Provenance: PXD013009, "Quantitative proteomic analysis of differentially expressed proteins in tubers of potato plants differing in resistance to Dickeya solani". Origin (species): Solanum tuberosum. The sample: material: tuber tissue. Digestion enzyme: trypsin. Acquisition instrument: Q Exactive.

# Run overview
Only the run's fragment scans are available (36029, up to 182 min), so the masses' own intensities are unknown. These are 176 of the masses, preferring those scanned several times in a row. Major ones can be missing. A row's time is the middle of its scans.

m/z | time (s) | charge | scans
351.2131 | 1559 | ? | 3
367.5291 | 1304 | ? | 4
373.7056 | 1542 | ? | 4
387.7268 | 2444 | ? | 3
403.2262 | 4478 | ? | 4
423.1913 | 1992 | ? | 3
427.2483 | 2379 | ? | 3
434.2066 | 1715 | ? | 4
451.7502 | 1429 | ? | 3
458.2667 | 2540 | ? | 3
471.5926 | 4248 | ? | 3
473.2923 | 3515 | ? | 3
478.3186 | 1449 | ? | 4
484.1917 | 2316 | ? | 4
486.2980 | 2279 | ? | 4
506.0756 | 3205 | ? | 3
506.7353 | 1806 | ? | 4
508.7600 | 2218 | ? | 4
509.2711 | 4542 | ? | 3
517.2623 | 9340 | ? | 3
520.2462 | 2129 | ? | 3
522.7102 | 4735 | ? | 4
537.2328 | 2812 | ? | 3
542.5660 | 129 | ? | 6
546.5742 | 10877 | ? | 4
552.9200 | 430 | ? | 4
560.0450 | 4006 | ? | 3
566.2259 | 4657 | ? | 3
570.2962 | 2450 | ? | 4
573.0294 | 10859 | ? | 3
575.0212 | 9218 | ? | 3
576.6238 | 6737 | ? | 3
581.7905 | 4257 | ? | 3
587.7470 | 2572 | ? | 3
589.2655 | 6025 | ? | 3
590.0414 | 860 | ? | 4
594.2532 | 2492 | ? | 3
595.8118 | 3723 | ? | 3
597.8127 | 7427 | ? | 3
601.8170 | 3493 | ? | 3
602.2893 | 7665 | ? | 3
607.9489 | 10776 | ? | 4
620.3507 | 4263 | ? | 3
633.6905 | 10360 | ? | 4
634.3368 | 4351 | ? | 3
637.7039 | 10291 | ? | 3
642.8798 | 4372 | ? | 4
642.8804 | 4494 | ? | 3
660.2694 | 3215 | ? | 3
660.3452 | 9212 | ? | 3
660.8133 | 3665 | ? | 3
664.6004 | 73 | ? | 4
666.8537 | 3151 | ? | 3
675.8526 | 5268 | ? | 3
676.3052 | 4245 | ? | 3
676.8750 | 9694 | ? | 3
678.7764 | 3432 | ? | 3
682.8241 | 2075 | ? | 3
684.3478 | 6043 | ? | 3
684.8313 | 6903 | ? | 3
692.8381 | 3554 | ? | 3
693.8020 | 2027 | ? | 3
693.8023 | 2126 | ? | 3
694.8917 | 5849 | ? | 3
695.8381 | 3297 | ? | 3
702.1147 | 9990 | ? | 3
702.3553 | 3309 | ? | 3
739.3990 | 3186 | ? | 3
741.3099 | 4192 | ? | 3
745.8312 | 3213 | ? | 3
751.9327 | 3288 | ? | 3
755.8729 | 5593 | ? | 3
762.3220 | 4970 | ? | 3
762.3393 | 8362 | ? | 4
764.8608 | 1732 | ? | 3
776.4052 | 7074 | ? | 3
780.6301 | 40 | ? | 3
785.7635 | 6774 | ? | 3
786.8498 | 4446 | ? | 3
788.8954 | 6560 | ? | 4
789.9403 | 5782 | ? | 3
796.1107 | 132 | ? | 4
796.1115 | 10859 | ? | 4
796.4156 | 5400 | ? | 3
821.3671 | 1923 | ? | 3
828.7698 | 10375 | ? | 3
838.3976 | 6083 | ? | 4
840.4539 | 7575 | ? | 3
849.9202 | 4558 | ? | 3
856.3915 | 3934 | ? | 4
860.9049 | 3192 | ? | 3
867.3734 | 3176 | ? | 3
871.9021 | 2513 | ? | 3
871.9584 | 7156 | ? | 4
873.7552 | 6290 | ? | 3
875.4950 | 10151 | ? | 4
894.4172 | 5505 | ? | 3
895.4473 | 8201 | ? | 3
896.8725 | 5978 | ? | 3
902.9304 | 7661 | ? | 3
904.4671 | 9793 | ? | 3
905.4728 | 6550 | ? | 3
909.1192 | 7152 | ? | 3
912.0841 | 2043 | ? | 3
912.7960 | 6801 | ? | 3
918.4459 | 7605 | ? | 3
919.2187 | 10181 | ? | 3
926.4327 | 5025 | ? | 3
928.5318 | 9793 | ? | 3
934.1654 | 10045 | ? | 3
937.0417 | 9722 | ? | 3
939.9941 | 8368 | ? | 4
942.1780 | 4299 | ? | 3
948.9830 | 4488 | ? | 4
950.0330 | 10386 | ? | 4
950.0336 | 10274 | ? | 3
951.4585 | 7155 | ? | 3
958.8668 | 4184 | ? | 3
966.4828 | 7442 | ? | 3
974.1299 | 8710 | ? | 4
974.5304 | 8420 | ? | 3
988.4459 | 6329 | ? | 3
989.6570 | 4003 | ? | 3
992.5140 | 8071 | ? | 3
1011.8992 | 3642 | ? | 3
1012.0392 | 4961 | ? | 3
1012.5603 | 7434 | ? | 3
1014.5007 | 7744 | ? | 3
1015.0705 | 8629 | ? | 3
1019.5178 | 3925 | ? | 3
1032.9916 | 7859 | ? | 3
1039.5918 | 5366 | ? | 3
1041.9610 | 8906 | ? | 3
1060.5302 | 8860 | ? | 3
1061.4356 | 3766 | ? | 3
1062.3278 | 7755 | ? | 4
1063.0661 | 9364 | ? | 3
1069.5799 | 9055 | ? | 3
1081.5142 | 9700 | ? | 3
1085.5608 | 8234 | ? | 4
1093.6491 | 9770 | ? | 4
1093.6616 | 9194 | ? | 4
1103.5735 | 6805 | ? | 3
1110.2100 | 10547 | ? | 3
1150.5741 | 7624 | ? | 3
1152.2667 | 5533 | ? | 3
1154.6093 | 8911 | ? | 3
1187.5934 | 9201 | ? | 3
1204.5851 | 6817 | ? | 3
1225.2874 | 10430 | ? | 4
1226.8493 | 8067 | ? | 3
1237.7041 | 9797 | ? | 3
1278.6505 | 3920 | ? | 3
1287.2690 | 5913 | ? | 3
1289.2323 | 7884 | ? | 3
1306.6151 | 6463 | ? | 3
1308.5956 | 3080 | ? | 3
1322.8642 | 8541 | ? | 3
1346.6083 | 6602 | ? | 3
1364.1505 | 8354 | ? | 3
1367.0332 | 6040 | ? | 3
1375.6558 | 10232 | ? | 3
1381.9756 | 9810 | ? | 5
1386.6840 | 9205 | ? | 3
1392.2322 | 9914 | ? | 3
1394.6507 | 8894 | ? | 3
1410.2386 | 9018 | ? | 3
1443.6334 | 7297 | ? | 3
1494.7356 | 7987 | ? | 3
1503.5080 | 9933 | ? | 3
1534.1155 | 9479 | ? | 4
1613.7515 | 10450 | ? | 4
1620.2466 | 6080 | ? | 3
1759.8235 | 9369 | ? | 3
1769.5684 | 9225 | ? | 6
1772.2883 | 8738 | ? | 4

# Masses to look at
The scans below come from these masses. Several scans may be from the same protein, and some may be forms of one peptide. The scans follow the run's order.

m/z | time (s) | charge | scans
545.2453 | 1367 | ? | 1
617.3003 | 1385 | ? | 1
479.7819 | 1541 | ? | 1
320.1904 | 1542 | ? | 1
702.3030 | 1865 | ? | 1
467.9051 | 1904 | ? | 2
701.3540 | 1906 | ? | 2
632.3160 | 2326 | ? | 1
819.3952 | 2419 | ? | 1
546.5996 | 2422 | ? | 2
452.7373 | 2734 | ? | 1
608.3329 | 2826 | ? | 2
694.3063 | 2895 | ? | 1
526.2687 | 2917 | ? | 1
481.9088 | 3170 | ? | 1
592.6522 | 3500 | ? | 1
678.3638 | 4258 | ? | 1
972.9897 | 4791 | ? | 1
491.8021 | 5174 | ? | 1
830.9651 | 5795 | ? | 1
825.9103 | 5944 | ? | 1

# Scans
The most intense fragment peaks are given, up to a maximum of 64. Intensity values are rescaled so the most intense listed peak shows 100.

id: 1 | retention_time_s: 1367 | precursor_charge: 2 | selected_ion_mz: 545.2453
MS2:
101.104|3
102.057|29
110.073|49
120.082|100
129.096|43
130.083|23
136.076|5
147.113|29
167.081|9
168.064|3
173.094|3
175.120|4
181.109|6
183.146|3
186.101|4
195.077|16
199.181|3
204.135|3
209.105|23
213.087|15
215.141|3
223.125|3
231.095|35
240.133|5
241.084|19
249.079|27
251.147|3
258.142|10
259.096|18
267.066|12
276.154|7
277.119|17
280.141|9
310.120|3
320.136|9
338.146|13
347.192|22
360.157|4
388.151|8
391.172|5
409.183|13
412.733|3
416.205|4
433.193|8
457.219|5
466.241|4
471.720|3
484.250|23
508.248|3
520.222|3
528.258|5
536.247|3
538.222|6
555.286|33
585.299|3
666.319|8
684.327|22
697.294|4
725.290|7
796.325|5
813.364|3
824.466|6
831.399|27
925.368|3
Possible sequences:
1) EEFEAHAEK | confident
Source protein: ACB domain-containing protein (KY290_034398, A0ABQ7U384)
Fragment matches: 102.057 -> a1, 110.073 -> H immonium, 120.082 -> F immonium, 147.113 -> y1, 181.109 -> int AH-CO, 209.105 -> int AH, 231.095 -> a2, 241.084 -> b2-H2O, 258.142 -> y2-H2O, 259.096 -> b2, 276.154 -> y2, 277.119 -> int EF, 280.141 -> int AHA, 320.136 -> int EAH-H2O, 338.146 -> int EAH, 347.192 -> y3, 388.151 -> b3-H2O, 409.183 -> int EAHA, 416.205 -> y7++, 466.241 -> y4-H2O, 471.720 -> y8-H2O++, 484.250 -> y4, 536.247 -> prec-H2O++, 555.286 -> y5, 666.319 -> y6-H2O, 684.327 -> y6, 725.290 -> b6-H2O, 796.325 -> b7-H2O, 831.399 -> y7, 925.368 -> b8-H2O

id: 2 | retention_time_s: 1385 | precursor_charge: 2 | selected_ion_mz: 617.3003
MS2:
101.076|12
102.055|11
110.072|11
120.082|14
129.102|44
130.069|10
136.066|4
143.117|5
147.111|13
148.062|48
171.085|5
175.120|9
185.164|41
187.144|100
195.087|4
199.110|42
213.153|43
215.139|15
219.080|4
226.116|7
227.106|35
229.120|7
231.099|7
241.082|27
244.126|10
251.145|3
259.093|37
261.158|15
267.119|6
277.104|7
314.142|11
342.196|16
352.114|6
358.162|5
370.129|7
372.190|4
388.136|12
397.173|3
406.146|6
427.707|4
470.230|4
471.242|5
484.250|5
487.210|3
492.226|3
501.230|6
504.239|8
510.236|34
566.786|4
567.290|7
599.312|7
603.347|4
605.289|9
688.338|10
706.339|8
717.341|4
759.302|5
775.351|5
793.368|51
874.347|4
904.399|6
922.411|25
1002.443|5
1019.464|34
Possible sequences:
1) TLPESTTNENK | confident
Source protein: ACB domain-containing protein (KY290_034398, A0ABQ7U384)
Fragment matches: 102.055 -> E immonium, 129.102 -> y1-H2O, 147.111 -> y1, 187.144 -> a2, 215.139 -> b2, 244.126 -> y2-NH3, 261.158 -> y2, 372.190 -> y3-H2O, 487.210 -> y4-NH3, 501.230 -> y9-H2O++, 504.239 -> y4, 510.236 -> y9++, 605.289 -> y5, 706.339 -> y6, 775.351 -> y7-H2O, 793.368 -> y7, 904.399 -> y8-H2O, 922.411 -> y8, 1002.443 -> y9-NH3, 1019.464 -> y9

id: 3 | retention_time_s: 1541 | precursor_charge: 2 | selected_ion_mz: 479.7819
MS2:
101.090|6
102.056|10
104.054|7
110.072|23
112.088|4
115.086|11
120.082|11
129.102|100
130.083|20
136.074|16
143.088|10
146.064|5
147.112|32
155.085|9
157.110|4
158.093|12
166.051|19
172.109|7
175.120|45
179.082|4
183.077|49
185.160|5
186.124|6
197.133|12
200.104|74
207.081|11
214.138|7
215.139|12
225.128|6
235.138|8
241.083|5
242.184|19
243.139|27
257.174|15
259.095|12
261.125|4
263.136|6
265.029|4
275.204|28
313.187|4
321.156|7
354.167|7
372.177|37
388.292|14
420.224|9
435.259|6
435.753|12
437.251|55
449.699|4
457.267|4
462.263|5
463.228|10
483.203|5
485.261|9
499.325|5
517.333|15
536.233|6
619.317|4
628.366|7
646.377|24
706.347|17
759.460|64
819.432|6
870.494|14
Possible sequences:
1) AQLEELKK | confident
Source protein: ATP synthase 24 kDa subunit, mitochondrial (LOC102606142, M1CCF2)
Fragment matches: 102.056 -> E immonium, 129.102 -> y1-H2O, 147.112 -> y1, 172.109 -> a2, 183.077 -> b2-NH3, 200.104 -> b2, 275.204 -> y2, 313.187 -> b3, 354.167 -> int LEE-H2O, 372.177 -> int LEE, 388.292 -> y3, 435.259 -> y7-H2O++, 435.753 -> y7-NH3++, 485.261 -> int LEEL, 499.325 -> y4-H2O, 517.333 -> y4, 628.366 -> y5-H2O, 646.377 -> y5, 759.460 -> y6, 870.494 -> y7-NH3

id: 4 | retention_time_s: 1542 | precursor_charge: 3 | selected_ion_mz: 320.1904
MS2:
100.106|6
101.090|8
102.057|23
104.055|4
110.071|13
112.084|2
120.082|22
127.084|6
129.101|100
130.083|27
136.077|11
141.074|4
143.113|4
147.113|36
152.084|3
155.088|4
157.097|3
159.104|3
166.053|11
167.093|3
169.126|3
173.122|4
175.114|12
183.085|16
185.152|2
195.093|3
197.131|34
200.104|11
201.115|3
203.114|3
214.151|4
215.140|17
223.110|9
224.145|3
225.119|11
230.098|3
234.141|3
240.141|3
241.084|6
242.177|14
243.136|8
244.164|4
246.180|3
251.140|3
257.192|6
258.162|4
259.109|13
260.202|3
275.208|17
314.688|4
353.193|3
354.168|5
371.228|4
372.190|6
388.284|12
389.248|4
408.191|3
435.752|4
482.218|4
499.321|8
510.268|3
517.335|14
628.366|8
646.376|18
Same neutral mass as scan 3, in a different charge state and at about the same time. The peaks in common include that scan's b2, y1, y2, y4 and y5.
Possible sequences:
1) AQLEELKK | confident
Source protein: ATP synthase 24 kDa subunit, mitochondrial (LOC102606142, M1CCF2)
Fragment matches: 129.101 -> y1-H2O, 147.113 -> y1, 200.104 -> b2, 275.208 -> y2, 314.688 -> y5-H2O++, 371.228 -> y6-H2O++, 435.752 -> y7-NH3++, 499.321 -> y4-H2O, 517.335 -> y4, 628.366 -> y5-H2O, 646.376 -> y5

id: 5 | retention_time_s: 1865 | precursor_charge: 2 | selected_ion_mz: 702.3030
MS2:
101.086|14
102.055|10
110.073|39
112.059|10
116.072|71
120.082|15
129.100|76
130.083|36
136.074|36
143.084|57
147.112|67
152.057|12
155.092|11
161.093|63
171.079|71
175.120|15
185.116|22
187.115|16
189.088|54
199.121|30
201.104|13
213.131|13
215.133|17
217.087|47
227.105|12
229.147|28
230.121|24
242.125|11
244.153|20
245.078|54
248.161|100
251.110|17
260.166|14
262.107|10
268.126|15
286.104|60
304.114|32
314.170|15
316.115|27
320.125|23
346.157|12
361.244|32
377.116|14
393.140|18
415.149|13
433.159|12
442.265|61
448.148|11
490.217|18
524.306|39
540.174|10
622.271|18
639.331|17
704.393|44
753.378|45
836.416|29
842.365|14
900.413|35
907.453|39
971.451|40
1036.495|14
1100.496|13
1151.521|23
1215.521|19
Possible sequences:
1) STDEAM[Oxidation]NDYITK | confident
Source protein: ACB domain-containing protein (KY290_034398, A0ABQ7U384)
Fragment matches: 102.055 -> E immonium, 136.074 -> Y immonium, 147.112 -> y1, 161.093 -> a2, 171.079 -> b2-H2O, 189.088 -> b2, 245.078 -> int DE, 248.161 -> y2, 286.104 -> b3-H2O, 304.114 -> b3, 316.115 -> int DEA, 361.244 -> y3, 377.116 -> int M[Oxidation]ND, 393.140 -> int NDY, 415.149 -> b4-H2O, 433.159 -> b4, 448.148 -> int AM[Oxidation]ND, 524.306 -> y4, 540.174 -> int M[Oxidation]NDY, 639.331 -> y5, 753.378 -> y6, 836.416 -> y7-CH4SO, 900.413 -> y7, 907.453 -> y8-CH4SO, 971.451 -> y8, 1036.495 -> y9-CH4SO, 1100.496 -> y9, 1151.521 -> y10-CH4SO, 1215.521 -> y10

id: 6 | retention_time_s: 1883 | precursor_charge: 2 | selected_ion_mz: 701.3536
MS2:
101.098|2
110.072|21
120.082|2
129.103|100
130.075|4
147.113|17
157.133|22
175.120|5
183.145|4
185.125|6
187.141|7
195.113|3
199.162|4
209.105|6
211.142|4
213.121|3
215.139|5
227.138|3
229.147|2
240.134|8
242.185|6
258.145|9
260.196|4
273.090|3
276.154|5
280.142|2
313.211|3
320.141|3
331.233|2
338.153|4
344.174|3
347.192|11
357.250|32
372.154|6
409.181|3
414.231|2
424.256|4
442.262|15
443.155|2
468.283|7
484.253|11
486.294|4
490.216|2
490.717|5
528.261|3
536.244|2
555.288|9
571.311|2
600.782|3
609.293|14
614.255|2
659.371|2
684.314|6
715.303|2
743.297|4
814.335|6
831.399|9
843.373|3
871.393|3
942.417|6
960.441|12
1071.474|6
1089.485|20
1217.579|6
Relative to scan 1, this peptide measures about 312.22 Da heavier. The peaks in common include scan 1's y1, y2, y3, y4, y5 and y7. Shifted by that mass: scan 1's b2 to 571.311 (b5 here).
Possible sequences:
1) ALKEEFEAHAEK | confident
Source protein: ACB domain-containing protein (KY290_034398, A0ABQ7U384)
Fragment matches: 110.072 -> H immonium, 120.082 -> F immonium, 129.103 -> y1-H2O, 147.113 -> y1, 157.133 -> a2, 209.105 -> int AH, 242.185 -> int LK, 258.145 -> y2-H2O, 276.154 -> y2, 280.142 -> int AHA, 347.192 -> y3, 409.181 -> int EAHA, 424.256 -> b4-H2O, 442.262 -> b4, 484.253 -> y4, 528.261 -> b9++, 536.244 -> y9-H2O++, 555.288 -> y5, 571.311 -> b5, 600.782 -> y10-NH3++, 609.293 -> y10++, 831.399 -> y7, 960.441 -> y8, 1071.474 -> y9-H2O, 1089.485 -> y9, 1217.579 -> y10

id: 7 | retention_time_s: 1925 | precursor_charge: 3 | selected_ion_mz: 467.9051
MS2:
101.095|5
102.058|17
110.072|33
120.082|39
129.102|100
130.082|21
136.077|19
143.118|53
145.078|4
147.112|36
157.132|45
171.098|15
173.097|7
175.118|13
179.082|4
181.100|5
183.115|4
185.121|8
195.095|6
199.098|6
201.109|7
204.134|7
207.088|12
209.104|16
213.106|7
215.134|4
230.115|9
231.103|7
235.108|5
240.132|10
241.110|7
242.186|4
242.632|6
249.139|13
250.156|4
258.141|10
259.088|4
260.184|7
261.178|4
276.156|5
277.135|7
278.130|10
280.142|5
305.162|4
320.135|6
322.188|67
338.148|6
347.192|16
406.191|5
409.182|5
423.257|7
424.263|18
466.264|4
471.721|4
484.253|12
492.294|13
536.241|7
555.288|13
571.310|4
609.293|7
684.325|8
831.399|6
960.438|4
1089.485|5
The same neutral mass as scan 6, in a different charge state. The peaks in common include scan 6's y2, y3, y4, y5, y7, y8, y9 and y10++.
Possible sequences:
1) ALKEEFEAHAEK | confident
Source protein: ACB domain-containing protein (KY290_034398, A0ABQ7U384)
Fragment matches: 110.072 -> H immonium, 120.082 -> F immonium, 129.102 -> y1-H2O, 147.112 -> y1, 157.132 -> a2, 242.632 -> y4++, 258.141 -> y2-H2O, 276.156 -> y2, 280.142 -> int AHA, 320.135 -> int EAH-H2O, 338.148 -> int EAH, 347.192 -> y3, 409.182 -> int EAHA, 424.263 -> b4-H2O, 471.721 -> y8-H2O++, 484.253 -> y4, 536.241 -> y9-H2O++, 555.288 -> y5, 571.310 -> b5, 609.293 -> y10++, 684.325 -> y6, 831.399 -> y7, 960.438 -> y8, 1089.485 -> y9

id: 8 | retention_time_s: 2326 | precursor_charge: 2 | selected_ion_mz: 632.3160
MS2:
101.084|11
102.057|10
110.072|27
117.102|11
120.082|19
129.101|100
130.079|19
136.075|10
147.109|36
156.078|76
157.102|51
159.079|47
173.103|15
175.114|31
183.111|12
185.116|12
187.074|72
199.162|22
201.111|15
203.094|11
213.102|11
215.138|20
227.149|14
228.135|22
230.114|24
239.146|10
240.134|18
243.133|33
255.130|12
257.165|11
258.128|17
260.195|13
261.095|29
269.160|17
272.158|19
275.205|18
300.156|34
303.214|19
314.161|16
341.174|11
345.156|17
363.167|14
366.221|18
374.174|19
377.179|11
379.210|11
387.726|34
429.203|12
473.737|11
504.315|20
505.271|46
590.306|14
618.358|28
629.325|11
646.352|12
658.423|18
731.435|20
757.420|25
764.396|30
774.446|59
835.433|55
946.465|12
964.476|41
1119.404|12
Possible sequences:
1) DALEAMETQKK | confident
Source protein: ATP synthase 24 kDa subunit, mitochondrial (LOC102606142, M1CCF2)
Fragment matches: 129.101 -> y1-H2O, 159.079 -> a2, 187.074 -> b2, 272.158 -> a3, 275.205 -> y2, 300.156 -> b3, 429.203 -> b4, 473.737 -> y8-H2O++, 504.315 -> y4, 764.396 -> y6, 835.433 -> y7, 946.465 -> y8-H2O, 964.476 -> y8

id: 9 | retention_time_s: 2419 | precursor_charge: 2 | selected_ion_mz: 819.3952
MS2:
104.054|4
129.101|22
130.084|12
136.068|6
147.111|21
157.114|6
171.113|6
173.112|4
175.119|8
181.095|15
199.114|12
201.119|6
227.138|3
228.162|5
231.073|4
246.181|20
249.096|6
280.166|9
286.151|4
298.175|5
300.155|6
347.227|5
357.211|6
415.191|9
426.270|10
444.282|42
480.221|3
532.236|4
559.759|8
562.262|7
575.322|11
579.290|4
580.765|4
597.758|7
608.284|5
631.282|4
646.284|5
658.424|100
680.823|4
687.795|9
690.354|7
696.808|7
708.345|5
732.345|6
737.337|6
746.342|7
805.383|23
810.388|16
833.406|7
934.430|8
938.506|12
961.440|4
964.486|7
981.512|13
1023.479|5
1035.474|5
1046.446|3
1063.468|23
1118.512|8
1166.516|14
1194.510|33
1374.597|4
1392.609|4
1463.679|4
Possible sequences:
1) REEFKDEEMPTVK | confident
Source protein: ATP synthase 24 kDa subunit, mitochondrial (LOC102606142, M1CCF2)
Fragment matches: 104.054 -> M immonium, 129.101 -> y1-H2O, 147.111 -> y1, 246.181 -> y2, 280.166 -> int PTV-H2O, 286.151 -> b2, 298.175 -> int PTV, 347.227 -> y3, 415.191 -> b3, 426.270 -> y4-H2O, 444.282 -> y4, 532.236 -> b8++, 562.262 -> b4, 575.322 -> y5, 597.758 -> b9++, 646.284 -> b10++, 690.354 -> b5, 696.808 -> b11++, 732.345 -> y12-H2O++, 737.337 -> b12-H2O++, 746.342 -> b12++, 805.383 -> b6, 810.388 -> prec-H2O++, 833.406 -> y7, 934.430 -> b7, 1035.474 -> a8, 1046.446 -> b8-NH3, 1063.468 -> b8, 1166.516 -> a9, 1194.510 -> b9, 1374.597 -> b11-H2O, 1392.609 -> b11, 1463.679 -> y12-H2O

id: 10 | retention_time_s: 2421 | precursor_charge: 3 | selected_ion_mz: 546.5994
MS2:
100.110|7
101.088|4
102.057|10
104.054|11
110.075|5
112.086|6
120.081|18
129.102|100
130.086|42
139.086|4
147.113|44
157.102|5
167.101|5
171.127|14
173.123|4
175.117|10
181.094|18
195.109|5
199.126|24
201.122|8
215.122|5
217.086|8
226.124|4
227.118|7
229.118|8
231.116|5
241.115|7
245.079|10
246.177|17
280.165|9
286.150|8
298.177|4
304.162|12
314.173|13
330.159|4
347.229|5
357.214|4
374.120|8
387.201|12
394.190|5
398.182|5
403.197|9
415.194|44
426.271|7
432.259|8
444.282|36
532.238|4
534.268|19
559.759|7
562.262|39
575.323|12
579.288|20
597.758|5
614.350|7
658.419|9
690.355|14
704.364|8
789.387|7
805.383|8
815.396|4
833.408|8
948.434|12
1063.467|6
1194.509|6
Same neutral mass as scan 9, at another charge and at about the same time. Shared peaks include scan 9's b8++, b9, b9++, y1, y3, y4, y5 and y7.
Possible sequences:
1) REEFKDEEMPTVK | confident
Source protein: ATP synthase 24 kDa subunit, mitochondrial (LOC102606142, M1CCF2)
Fragment matches: 104.054 -> M immonium, 112.086 -> R-NH3 immonium, 120.081 -> F immonium, 129.102 -> y1-H2O, 130.086 -> y1-NH3, 147.113 -> y1, 201.122 -> int TV, 245.079 -> int DE, 280.165 -> int PTV-H2O, 286.150 -> b2, 298.177 -> int PTV, 347.229 -> y3, 374.120 -> int DEE, 387.201 -> a3, 394.190 -> b6-H2O++, 403.197 -> b6++, 415.194 -> b3, 426.271 -> y4-H2O, 444.282 -> y4, 532.238 -> b8++, 534.268 -> a4, 562.262 -> b4, 575.323 -> y5, 597.758 -> b9++, 690.355 -> b5, 704.364 -> y6, 805.383 -> b6, 815.396 -> y7-H2O, 833.408 -> y7, 948.434 -> y8, 1063.467 -> b8, 1194.509 -> b9

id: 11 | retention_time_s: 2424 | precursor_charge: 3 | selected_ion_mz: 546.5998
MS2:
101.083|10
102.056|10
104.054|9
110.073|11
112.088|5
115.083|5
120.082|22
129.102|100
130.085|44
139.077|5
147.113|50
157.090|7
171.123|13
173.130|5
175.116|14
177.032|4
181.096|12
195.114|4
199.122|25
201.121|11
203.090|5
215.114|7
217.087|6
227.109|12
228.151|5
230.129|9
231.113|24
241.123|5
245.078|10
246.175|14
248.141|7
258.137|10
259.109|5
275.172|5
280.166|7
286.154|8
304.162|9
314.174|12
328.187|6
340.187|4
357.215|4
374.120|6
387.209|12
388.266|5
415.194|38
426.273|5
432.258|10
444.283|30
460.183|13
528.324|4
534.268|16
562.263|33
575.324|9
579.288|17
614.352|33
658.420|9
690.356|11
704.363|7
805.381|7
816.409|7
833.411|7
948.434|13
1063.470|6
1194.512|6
The same precursor as scan 10 and at about the same time. The peaks in common include scan 10's b8, b9, y1, y4, y5, y6, y7 and y8.
Possible sequences:
1) REEFKDEEMPTVK | confident
Source protein: ATP synthase 24 kDa subunit, mitochondrial (LOC102606142, M1CCF2)
Fragment matches: 102.056 -> E immonium, 104.054 -> M immonium, 112.088 -> R-NH3 immonium, 115.083 -> y2-NH3++, 120.082 -> F immonium, 129.102 -> y1-H2O, 130.085 -> y1-NH3, 147.113 -> y1, 286.154 -> b2, 374.120 -> int DEE, 415.194 -> b3, 426.273 -> y4-H2O, 444.283 -> y4, 534.268 -> a4, 562.263 -> b4, 575.324 -> y5, 690.356 -> b5, 704.363 -> y6, 805.381 -> b6, 833.411 -> y7, 948.434 -> y8, 1063.470 -> b8, 1194.512 -> b9

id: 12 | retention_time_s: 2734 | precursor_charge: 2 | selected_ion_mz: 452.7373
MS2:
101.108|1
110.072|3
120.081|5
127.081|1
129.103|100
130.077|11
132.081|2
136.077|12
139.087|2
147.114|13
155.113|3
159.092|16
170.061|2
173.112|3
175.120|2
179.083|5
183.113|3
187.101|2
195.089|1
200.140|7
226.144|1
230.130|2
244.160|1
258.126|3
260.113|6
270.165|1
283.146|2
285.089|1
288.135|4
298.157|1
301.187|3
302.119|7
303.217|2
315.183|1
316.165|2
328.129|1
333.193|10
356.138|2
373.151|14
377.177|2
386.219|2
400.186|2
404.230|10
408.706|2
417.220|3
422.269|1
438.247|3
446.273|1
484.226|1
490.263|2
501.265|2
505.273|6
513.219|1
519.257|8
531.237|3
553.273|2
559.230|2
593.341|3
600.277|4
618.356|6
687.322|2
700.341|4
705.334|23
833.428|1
Possible sequences:
1) AKWDAWK | confident
Source protein: ACB domain-containing protein (KY290_034398, A0ABQ7U384)
Fragment matches: 101.108 -> K immonium, 129.103 -> y1-H2O, 147.114 -> y1, 159.092 -> W immonium, 183.113 -> b2-NH3, 200.140 -> b2, 315.183 -> y2-H2O, 316.165 -> y2-NH3, 333.193 -> y2, 373.151 -> int WDA, 386.219 -> b3, 404.230 -> y3, 408.706 -> y6-NH3++, 417.220 -> y6++, 519.257 -> y4, 559.230 -> int WDAW, 687.322 -> y5-H2O, 705.334 -> y5, 833.428 -> y6

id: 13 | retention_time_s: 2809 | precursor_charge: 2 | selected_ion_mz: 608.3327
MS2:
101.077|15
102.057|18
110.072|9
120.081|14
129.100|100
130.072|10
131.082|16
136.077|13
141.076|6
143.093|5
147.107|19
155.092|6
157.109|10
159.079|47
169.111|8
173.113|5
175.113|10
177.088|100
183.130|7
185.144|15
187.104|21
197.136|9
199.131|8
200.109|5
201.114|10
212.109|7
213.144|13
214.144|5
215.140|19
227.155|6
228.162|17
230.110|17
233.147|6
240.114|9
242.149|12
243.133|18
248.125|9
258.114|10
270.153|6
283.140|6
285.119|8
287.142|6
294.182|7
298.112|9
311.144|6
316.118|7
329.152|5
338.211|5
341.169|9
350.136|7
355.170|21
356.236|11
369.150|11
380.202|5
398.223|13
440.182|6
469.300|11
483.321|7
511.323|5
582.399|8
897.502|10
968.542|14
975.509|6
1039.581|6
Possible sequences:
1) VKQLLEEGAASA | fairly confident
Source protein: ACB domain-containing protein (KY290_034398, A0ABQ7U384)
Fragment matches: 102.057 -> E immonium, 159.079 -> y2-H2O, 177.088 -> y2, 248.125 -> y3, 582.399 -> b5, 897.502 -> b8, 968.542 -> b9, 1039.581 -> b10

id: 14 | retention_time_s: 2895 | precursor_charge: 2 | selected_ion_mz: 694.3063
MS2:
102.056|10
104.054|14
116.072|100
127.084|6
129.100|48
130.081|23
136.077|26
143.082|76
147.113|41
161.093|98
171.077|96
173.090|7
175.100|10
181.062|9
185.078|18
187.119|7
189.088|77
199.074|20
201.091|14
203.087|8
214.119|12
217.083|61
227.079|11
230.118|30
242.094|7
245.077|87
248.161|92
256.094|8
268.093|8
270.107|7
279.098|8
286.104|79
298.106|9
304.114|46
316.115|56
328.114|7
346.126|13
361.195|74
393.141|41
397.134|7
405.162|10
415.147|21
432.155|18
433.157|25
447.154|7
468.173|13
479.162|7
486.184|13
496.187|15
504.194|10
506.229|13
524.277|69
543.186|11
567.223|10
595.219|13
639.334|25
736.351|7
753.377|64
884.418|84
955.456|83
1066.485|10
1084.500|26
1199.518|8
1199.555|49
Compared with scan 5, the neutral mass is about 15.99 Da lighter. The peaks in common include that scan's b2, b3, b4, y1, y2, y5 and y6. Shifted by that mass: that scan's y7 to 884.418, y8 to 955.456, y9 to 1084.500, y10 to 1199.518.
Possible sequences:
1) STDEAMNDYITK | confident
Source protein: ACB domain-containing protein (KY290_034398, A0ABQ7U384)
Fragment matches: 102.056 -> E immonium, 104.054 -> M immonium, 136.077 -> Y immonium, 147.113 -> y1, 161.093 -> a2, 171.077 -> b2-H2O, 189.088 -> b2, 203.087 -> int AM, 217.083 -> int TD, 245.077 -> int DE, 248.161 -> y2, 279.098 -> int DY, 286.104 -> b3-H2O, 298.106 -> int DEA-H2O, 304.114 -> b3, 316.115 -> int DEA, 328.114 -> int TDE-H2O, 346.126 -> int TDE, 393.141 -> int NDY, 405.162 -> a4, 415.147 -> b4-H2O, 432.155 -> int AMND, 433.157 -> b4, 447.154 -> int DEAM, 486.184 -> b5-H2O, 504.194 -> b5, 639.334 -> y5, 736.351 -> y6-NH3, 753.377 -> y6, 884.418 -> y7, 955.456 -> y8, 1066.485 -> y9-H2O, 1084.500 -> y9, 1199.518 -> y10

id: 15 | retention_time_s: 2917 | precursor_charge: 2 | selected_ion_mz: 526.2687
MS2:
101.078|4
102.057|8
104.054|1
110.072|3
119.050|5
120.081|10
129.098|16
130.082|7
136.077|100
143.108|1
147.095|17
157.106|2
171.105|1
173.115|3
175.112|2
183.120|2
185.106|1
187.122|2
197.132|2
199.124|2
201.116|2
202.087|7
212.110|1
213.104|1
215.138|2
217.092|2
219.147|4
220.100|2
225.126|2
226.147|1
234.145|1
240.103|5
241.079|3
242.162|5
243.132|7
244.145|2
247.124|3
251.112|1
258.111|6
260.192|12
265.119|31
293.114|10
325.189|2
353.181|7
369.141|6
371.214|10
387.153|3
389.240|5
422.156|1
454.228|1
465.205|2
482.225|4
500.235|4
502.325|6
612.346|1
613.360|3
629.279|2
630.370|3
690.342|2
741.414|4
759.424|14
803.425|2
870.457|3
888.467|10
Possible sequences:
1) YEEQLELK | confident
Source protein: ATP synthase 24 kDa subunit, mitochondrial (LOC102606142, M1CCF2)
Fragment matches: 102.057 -> E immonium, 136.077 -> Y immonium, 215.138 -> int LE-CO, 243.132 -> int LE, 260.192 -> y2, 265.119 -> a2, 293.114 -> b2, 369.141 -> int EEQ-H2O, 371.214 -> y6-H2O++, 387.153 -> int EEQ, 389.240 -> y3, 422.156 -> b3, 500.235 -> int EEQL, 502.325 -> y4, 613.360 -> y5-NH3, 741.414 -> y6-H2O, 759.424 -> y6, 870.457 -> y7-H2O, 888.467 -> y7

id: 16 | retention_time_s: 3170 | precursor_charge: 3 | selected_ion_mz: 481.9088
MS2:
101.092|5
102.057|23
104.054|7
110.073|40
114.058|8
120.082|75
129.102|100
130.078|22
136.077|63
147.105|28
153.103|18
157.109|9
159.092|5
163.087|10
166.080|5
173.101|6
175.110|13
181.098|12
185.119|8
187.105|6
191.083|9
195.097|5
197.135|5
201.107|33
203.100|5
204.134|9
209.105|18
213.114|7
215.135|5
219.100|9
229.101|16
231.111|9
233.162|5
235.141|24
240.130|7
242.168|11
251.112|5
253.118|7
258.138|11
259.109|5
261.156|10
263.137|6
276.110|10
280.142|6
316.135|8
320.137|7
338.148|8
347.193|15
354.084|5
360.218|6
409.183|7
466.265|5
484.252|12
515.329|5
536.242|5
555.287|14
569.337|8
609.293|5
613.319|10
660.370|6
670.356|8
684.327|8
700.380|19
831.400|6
Compared with scan 7, this peptide measures about 42.01 Da heavier. The peaks in common include that scan's y3, y4, y5, y6, y7 and y10++. Moved by the same mass: scan 7's b5 to 613.319.
Possible sequences:
1) [Acetyl]-ALKEEFEAHAEK | confident
Source protein: ACB domain-containing protein (KY290_034398, A0ABQ7U384)
Fragment matches: 110.073 -> H immonium, 120.082 -> F immonium, 129.102 -> y1-H2O, 280.142 -> int AHA, 320.137 -> int EAH-H2O, 338.148 -> int EAH, 347.193 -> y3, 409.183 -> int EAHA, 466.265 -> b4-H2O, 484.252 -> y4, 536.242 -> y9-H2O++, 555.287 -> y5, 609.293 -> y10++, 613.319 -> b5, 684.327 -> y6, 831.400 -> y7

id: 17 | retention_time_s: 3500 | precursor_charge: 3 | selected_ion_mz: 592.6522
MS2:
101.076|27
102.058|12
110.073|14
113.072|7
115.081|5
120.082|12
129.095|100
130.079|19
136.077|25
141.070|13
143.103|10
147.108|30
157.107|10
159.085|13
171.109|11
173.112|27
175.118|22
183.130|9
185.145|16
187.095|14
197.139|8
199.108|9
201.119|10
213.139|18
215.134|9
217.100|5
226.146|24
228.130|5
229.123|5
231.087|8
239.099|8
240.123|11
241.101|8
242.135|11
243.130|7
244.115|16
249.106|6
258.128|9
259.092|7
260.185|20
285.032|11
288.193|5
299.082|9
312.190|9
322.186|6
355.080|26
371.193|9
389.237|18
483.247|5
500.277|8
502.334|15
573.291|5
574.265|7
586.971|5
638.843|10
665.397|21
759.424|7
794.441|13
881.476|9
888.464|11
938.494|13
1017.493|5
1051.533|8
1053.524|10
Against scan 15, the neutral mass is about 724.41 Da heavier. Recurring here: scan 15's y3, y6 and y7.
Possible sequences:
1) KEELPKYEEQLELK | leaning
Source protein: ATP synthase 24 kDa subunit, mitochondrial (LOC102606142, M1CCF2), if the peptide is right
Fragment matches: 136.077 -> Y immonium, 389.237 -> y3, 483.247 -> b4-NH3, 500.277 -> b4, 586.971 -> prec-NH3+++, 638.843 -> y10++, 759.424 -> y6, 888.464 -> y7, 1051.533 -> y8

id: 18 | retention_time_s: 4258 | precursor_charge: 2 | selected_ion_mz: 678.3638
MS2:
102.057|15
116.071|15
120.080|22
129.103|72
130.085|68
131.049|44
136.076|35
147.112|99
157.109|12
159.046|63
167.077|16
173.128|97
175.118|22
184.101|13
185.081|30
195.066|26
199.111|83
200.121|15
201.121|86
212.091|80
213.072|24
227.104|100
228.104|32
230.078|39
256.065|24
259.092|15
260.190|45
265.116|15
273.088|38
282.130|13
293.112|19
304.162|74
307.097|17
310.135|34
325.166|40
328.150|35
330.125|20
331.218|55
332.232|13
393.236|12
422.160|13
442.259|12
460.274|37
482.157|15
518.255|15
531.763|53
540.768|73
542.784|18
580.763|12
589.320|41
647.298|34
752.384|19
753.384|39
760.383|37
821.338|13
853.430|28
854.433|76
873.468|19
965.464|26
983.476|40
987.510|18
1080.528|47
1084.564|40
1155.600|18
Possible sequences:
1) TVAPNLLEVDER | confident
Source protein: NADH dehydrogenase [ubiquinone] iron-sulfur protein 1, mitochondrial (Q43644)
Fragment matches: 157.109 -> y1-H2O, 173.128 -> a2, 175.118 -> y1, 201.121 -> b2, 304.162 -> y2, 518.255 -> y4, 542.784 -> y9++, 647.298 -> y5, 760.383 -> y6, 873.468 -> y7, 987.510 -> y8, 1084.564 -> y9, 1155.600 -> y10

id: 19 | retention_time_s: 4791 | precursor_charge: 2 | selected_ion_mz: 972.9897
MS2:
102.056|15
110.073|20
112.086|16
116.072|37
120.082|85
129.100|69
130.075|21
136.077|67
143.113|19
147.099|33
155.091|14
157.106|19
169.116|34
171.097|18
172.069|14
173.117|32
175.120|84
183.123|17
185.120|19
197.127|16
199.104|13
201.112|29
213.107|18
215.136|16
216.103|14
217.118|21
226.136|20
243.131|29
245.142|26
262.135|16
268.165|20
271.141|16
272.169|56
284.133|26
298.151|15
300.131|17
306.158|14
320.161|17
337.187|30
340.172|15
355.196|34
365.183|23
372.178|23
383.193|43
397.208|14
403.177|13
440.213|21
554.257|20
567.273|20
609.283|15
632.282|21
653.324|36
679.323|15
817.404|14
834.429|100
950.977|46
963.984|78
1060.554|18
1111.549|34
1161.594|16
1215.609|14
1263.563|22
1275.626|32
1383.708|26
Possible sequences:
1) [Gln->pyro-Glu]-QATVGNVNTSRPGIFNMR | fairly confident
Source protein: ACB domain-containing protein (KY290_034398, A0ABQ7U384)
Fragment matches: 112.086 -> R-NH3 immonium, 120.082 -> F immonium, 175.120 -> y1, 268.165 -> int PGI, 271.141 -> int VGN, 306.158 -> y2, 355.196 -> a4, 365.183 -> b4-H2O, 383.193 -> b4, 403.177 -> y3-NH3, 440.213 -> b5, 554.257 -> b6, 567.273 -> y4, 653.324 -> b7, 817.404 -> y7-NH3, 834.429 -> y7, 963.984 -> prec-H2O++, 1111.549 -> b11, 1161.594 -> y10-NH3, 1275.626 -> y11-NH3

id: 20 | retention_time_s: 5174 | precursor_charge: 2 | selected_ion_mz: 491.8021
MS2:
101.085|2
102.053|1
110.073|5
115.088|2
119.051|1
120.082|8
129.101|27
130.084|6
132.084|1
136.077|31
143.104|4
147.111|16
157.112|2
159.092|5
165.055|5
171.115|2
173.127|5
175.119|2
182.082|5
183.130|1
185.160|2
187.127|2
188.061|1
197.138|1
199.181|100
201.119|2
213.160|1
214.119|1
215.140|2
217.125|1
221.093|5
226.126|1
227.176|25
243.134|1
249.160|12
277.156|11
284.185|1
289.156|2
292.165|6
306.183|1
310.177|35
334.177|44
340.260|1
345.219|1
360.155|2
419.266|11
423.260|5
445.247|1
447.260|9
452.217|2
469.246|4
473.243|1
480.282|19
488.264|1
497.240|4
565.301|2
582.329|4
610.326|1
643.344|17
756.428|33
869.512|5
Possible sequences:
1) LILYGLYK | confident
Source protein: ACB domain-containing protein (KY290_034398, A0ABQ7U384)
Fragment matches: 129.101 -> y1-H2O, 130.084 -> y1-NH3, 136.077 -> Y immonium, 147.111 -> y1, 199.181 -> a2, 221.093 -> int YG, 227.176 -> b2, 249.160 -> int LY-CO, 277.156 -> int LY, 292.165 -> y2-H2O, 310.177 -> y2, 334.177 -> int LYG, 340.260 -> b3, 423.260 -> y3, 447.260 -> int ILYG, 480.282 -> y4, 497.240 -> int YGLY, 643.344 -> y5, 756.428 -> y6, 869.512 -> y7

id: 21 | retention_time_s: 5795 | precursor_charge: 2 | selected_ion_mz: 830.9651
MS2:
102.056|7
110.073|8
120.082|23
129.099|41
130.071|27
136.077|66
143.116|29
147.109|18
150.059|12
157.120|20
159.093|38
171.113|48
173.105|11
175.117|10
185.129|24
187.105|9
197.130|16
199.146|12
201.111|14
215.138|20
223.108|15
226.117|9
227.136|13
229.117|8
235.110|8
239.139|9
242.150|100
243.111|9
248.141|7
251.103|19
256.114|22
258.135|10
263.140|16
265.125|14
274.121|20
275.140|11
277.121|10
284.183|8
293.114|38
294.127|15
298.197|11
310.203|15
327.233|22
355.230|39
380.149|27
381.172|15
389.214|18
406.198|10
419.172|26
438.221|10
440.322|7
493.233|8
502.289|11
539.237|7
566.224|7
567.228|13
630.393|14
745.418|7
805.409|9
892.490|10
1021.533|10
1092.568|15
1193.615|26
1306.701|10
Possible sequences:
1) GIALLTAEFDKINQK | confident
Source protein: ATP synthase 24 kDa subunit, mitochondrial (LOC102606142, M1CCF2)
Fragment matches: 102.056 -> E immonium, 120.082 -> F immonium, 143.116 -> a2, 171.113 -> b2, 242.150 -> b3, 355.230 -> b4, 389.214 -> y3, 630.393 -> y5, 745.418 -> y6, 892.490 -> y7, 1021.533 -> y8, 1092.568 -> y9, 1193.615 -> y10, 1306.701 -> y11

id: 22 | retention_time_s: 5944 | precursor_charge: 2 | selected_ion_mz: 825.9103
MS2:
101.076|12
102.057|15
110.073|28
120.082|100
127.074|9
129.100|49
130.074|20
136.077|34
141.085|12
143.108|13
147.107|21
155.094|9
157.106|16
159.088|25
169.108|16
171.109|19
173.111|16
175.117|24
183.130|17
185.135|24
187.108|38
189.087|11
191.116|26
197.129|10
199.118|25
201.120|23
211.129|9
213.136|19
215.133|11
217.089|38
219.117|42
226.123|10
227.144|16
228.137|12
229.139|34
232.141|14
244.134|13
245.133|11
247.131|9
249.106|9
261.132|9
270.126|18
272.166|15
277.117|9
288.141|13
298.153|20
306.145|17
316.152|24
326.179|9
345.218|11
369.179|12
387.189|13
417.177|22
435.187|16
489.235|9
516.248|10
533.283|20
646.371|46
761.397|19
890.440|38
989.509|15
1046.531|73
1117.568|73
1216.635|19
Possible sequences:
1) FASEVAGVEDLGMLGR | confident
Source protein: NADH dehydrogenase [ubiquinone] iron-sulfur protein 1, mitochondrial (Q43644)
Fragment matches: 120.082 -> F immonium, 175.117 -> y1, 191.116 -> a2, 219.117 -> b2, 232.141 -> y2, 245.133 -> int ML, 306.145 -> b3, 316.152 -> int SEV, 387.189 -> int ASEV, 417.177 -> b4-H2O, 435.187 -> b4, 516.248 -> b5-H2O, 533.283 -> y5, 646.371 -> y6, 989.509 -> y9, 1046.531 -> y10, 1117.568 -> y11, 1216.635 -> y12

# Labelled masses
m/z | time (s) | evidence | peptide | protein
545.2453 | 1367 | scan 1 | EEFEAHAEK | ACB domain-containing protein (A0ABQ7U384)
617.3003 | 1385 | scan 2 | TLPESTTNENK | ACB domain-containing protein (A0ABQ7U384)
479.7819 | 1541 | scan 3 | AQLEELKK | ATP synthase 24 kDa subunit, mitochondrial (M1CCF2)
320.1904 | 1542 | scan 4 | AQLEELKK | ATP synthase 24 kDa subunit, mitochondrial (M1CCF2)
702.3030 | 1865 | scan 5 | STDEAM[Oxidation]NDYITK | ACB domain-containing protein (A0ABQ7U384)
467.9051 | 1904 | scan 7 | ALKEEFEAHAEK | ACB domain-containing protein (A0ABQ7U384)
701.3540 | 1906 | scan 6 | ALKEEFEAHAEK | ACB domain-containing protein (A0ABQ7U384)
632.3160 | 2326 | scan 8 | DALEAMETQKK | ATP synthase 24 kDa subunit, mitochondrial (M1CCF2)
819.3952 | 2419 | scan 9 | REEFKDEEMPTVK | ATP synthase 24 kDa subunit, mitochondrial (M1CCF2)
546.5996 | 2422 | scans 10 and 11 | REEFKDEEMPTVK | ATP synthase 24 kDa subunit, mitochondrial (M1CCF2)
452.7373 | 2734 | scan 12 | AKWDAWK | ACB domain-containing protein (A0ABQ7U384)
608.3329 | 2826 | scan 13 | VKQLLEEGAASA | ACB domain-containing protein (A0ABQ7U384)
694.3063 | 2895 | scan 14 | STDEAMNDYITK | ACB domain-containing protein (A0ABQ7U384)
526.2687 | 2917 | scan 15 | YEEQLELK | ATP synthase 24 kDa subunit, mitochondrial (M1CCF2)
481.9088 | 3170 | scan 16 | [Acetyl]-ALKEEFEAHAEK | ACB domain-containing protein (A0ABQ7U384)
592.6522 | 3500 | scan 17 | KEELPKYEEQLELK (uncertain) | ATP synthase 24 kDa subunit, mitochondrial (M1CCF2), if the peptide is right
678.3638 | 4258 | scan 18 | TVAPNLLEVDER | NADH dehydrogenase [ubiquinone] iron-sulfur protein 1, mitochondrial (Q43644)
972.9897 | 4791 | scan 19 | [Gln->pyro-Glu]-QATVGNVNTSRPGIFNMR | ACB domain-containing protein (A0ABQ7U384)
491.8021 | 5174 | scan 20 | LILYGLYK | ACB domain-containing protein (A0ABQ7U384)
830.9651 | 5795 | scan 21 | GIALLTAEFDKINQK | ATP synthase 24 kDa subunit, mitochondrial (M1CCF2)
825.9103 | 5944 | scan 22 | FASEVAGVEDLGMLGR | NADH dehydrogenase [ubiquinone] iron-sulfur protein 1, mitochondrial (Q43644)

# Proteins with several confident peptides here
- Scans 1, 2, 5, 6, 7, 12, 13, 14, 16, 19 and 20: 8 peptides of ACB domain-containing protein (KY290_034398, A0ABQ7U384). These scans cover residues 2-13, 16-52, 55-61 and 67-90 of its 90 residues.
- Scans 3, 4, 8, 9, 10, 11, 15 and 21: 5 peptides of ATP synthase 24 kDa subunit, mitochondrial (LOC102606142, M1CCF2). These scans cover residues 167-181, 192-199 and 203-234 of its 242 residues. Scan 17 may belong here too.
- Scans 18 and 22: 2 peptides of NADH dehydrogenase [ubiquinone] iron-sulfur protein 1, mitochondrial (Q43644). These scans cover residues 221-236 and 676-687 of its 738 residues.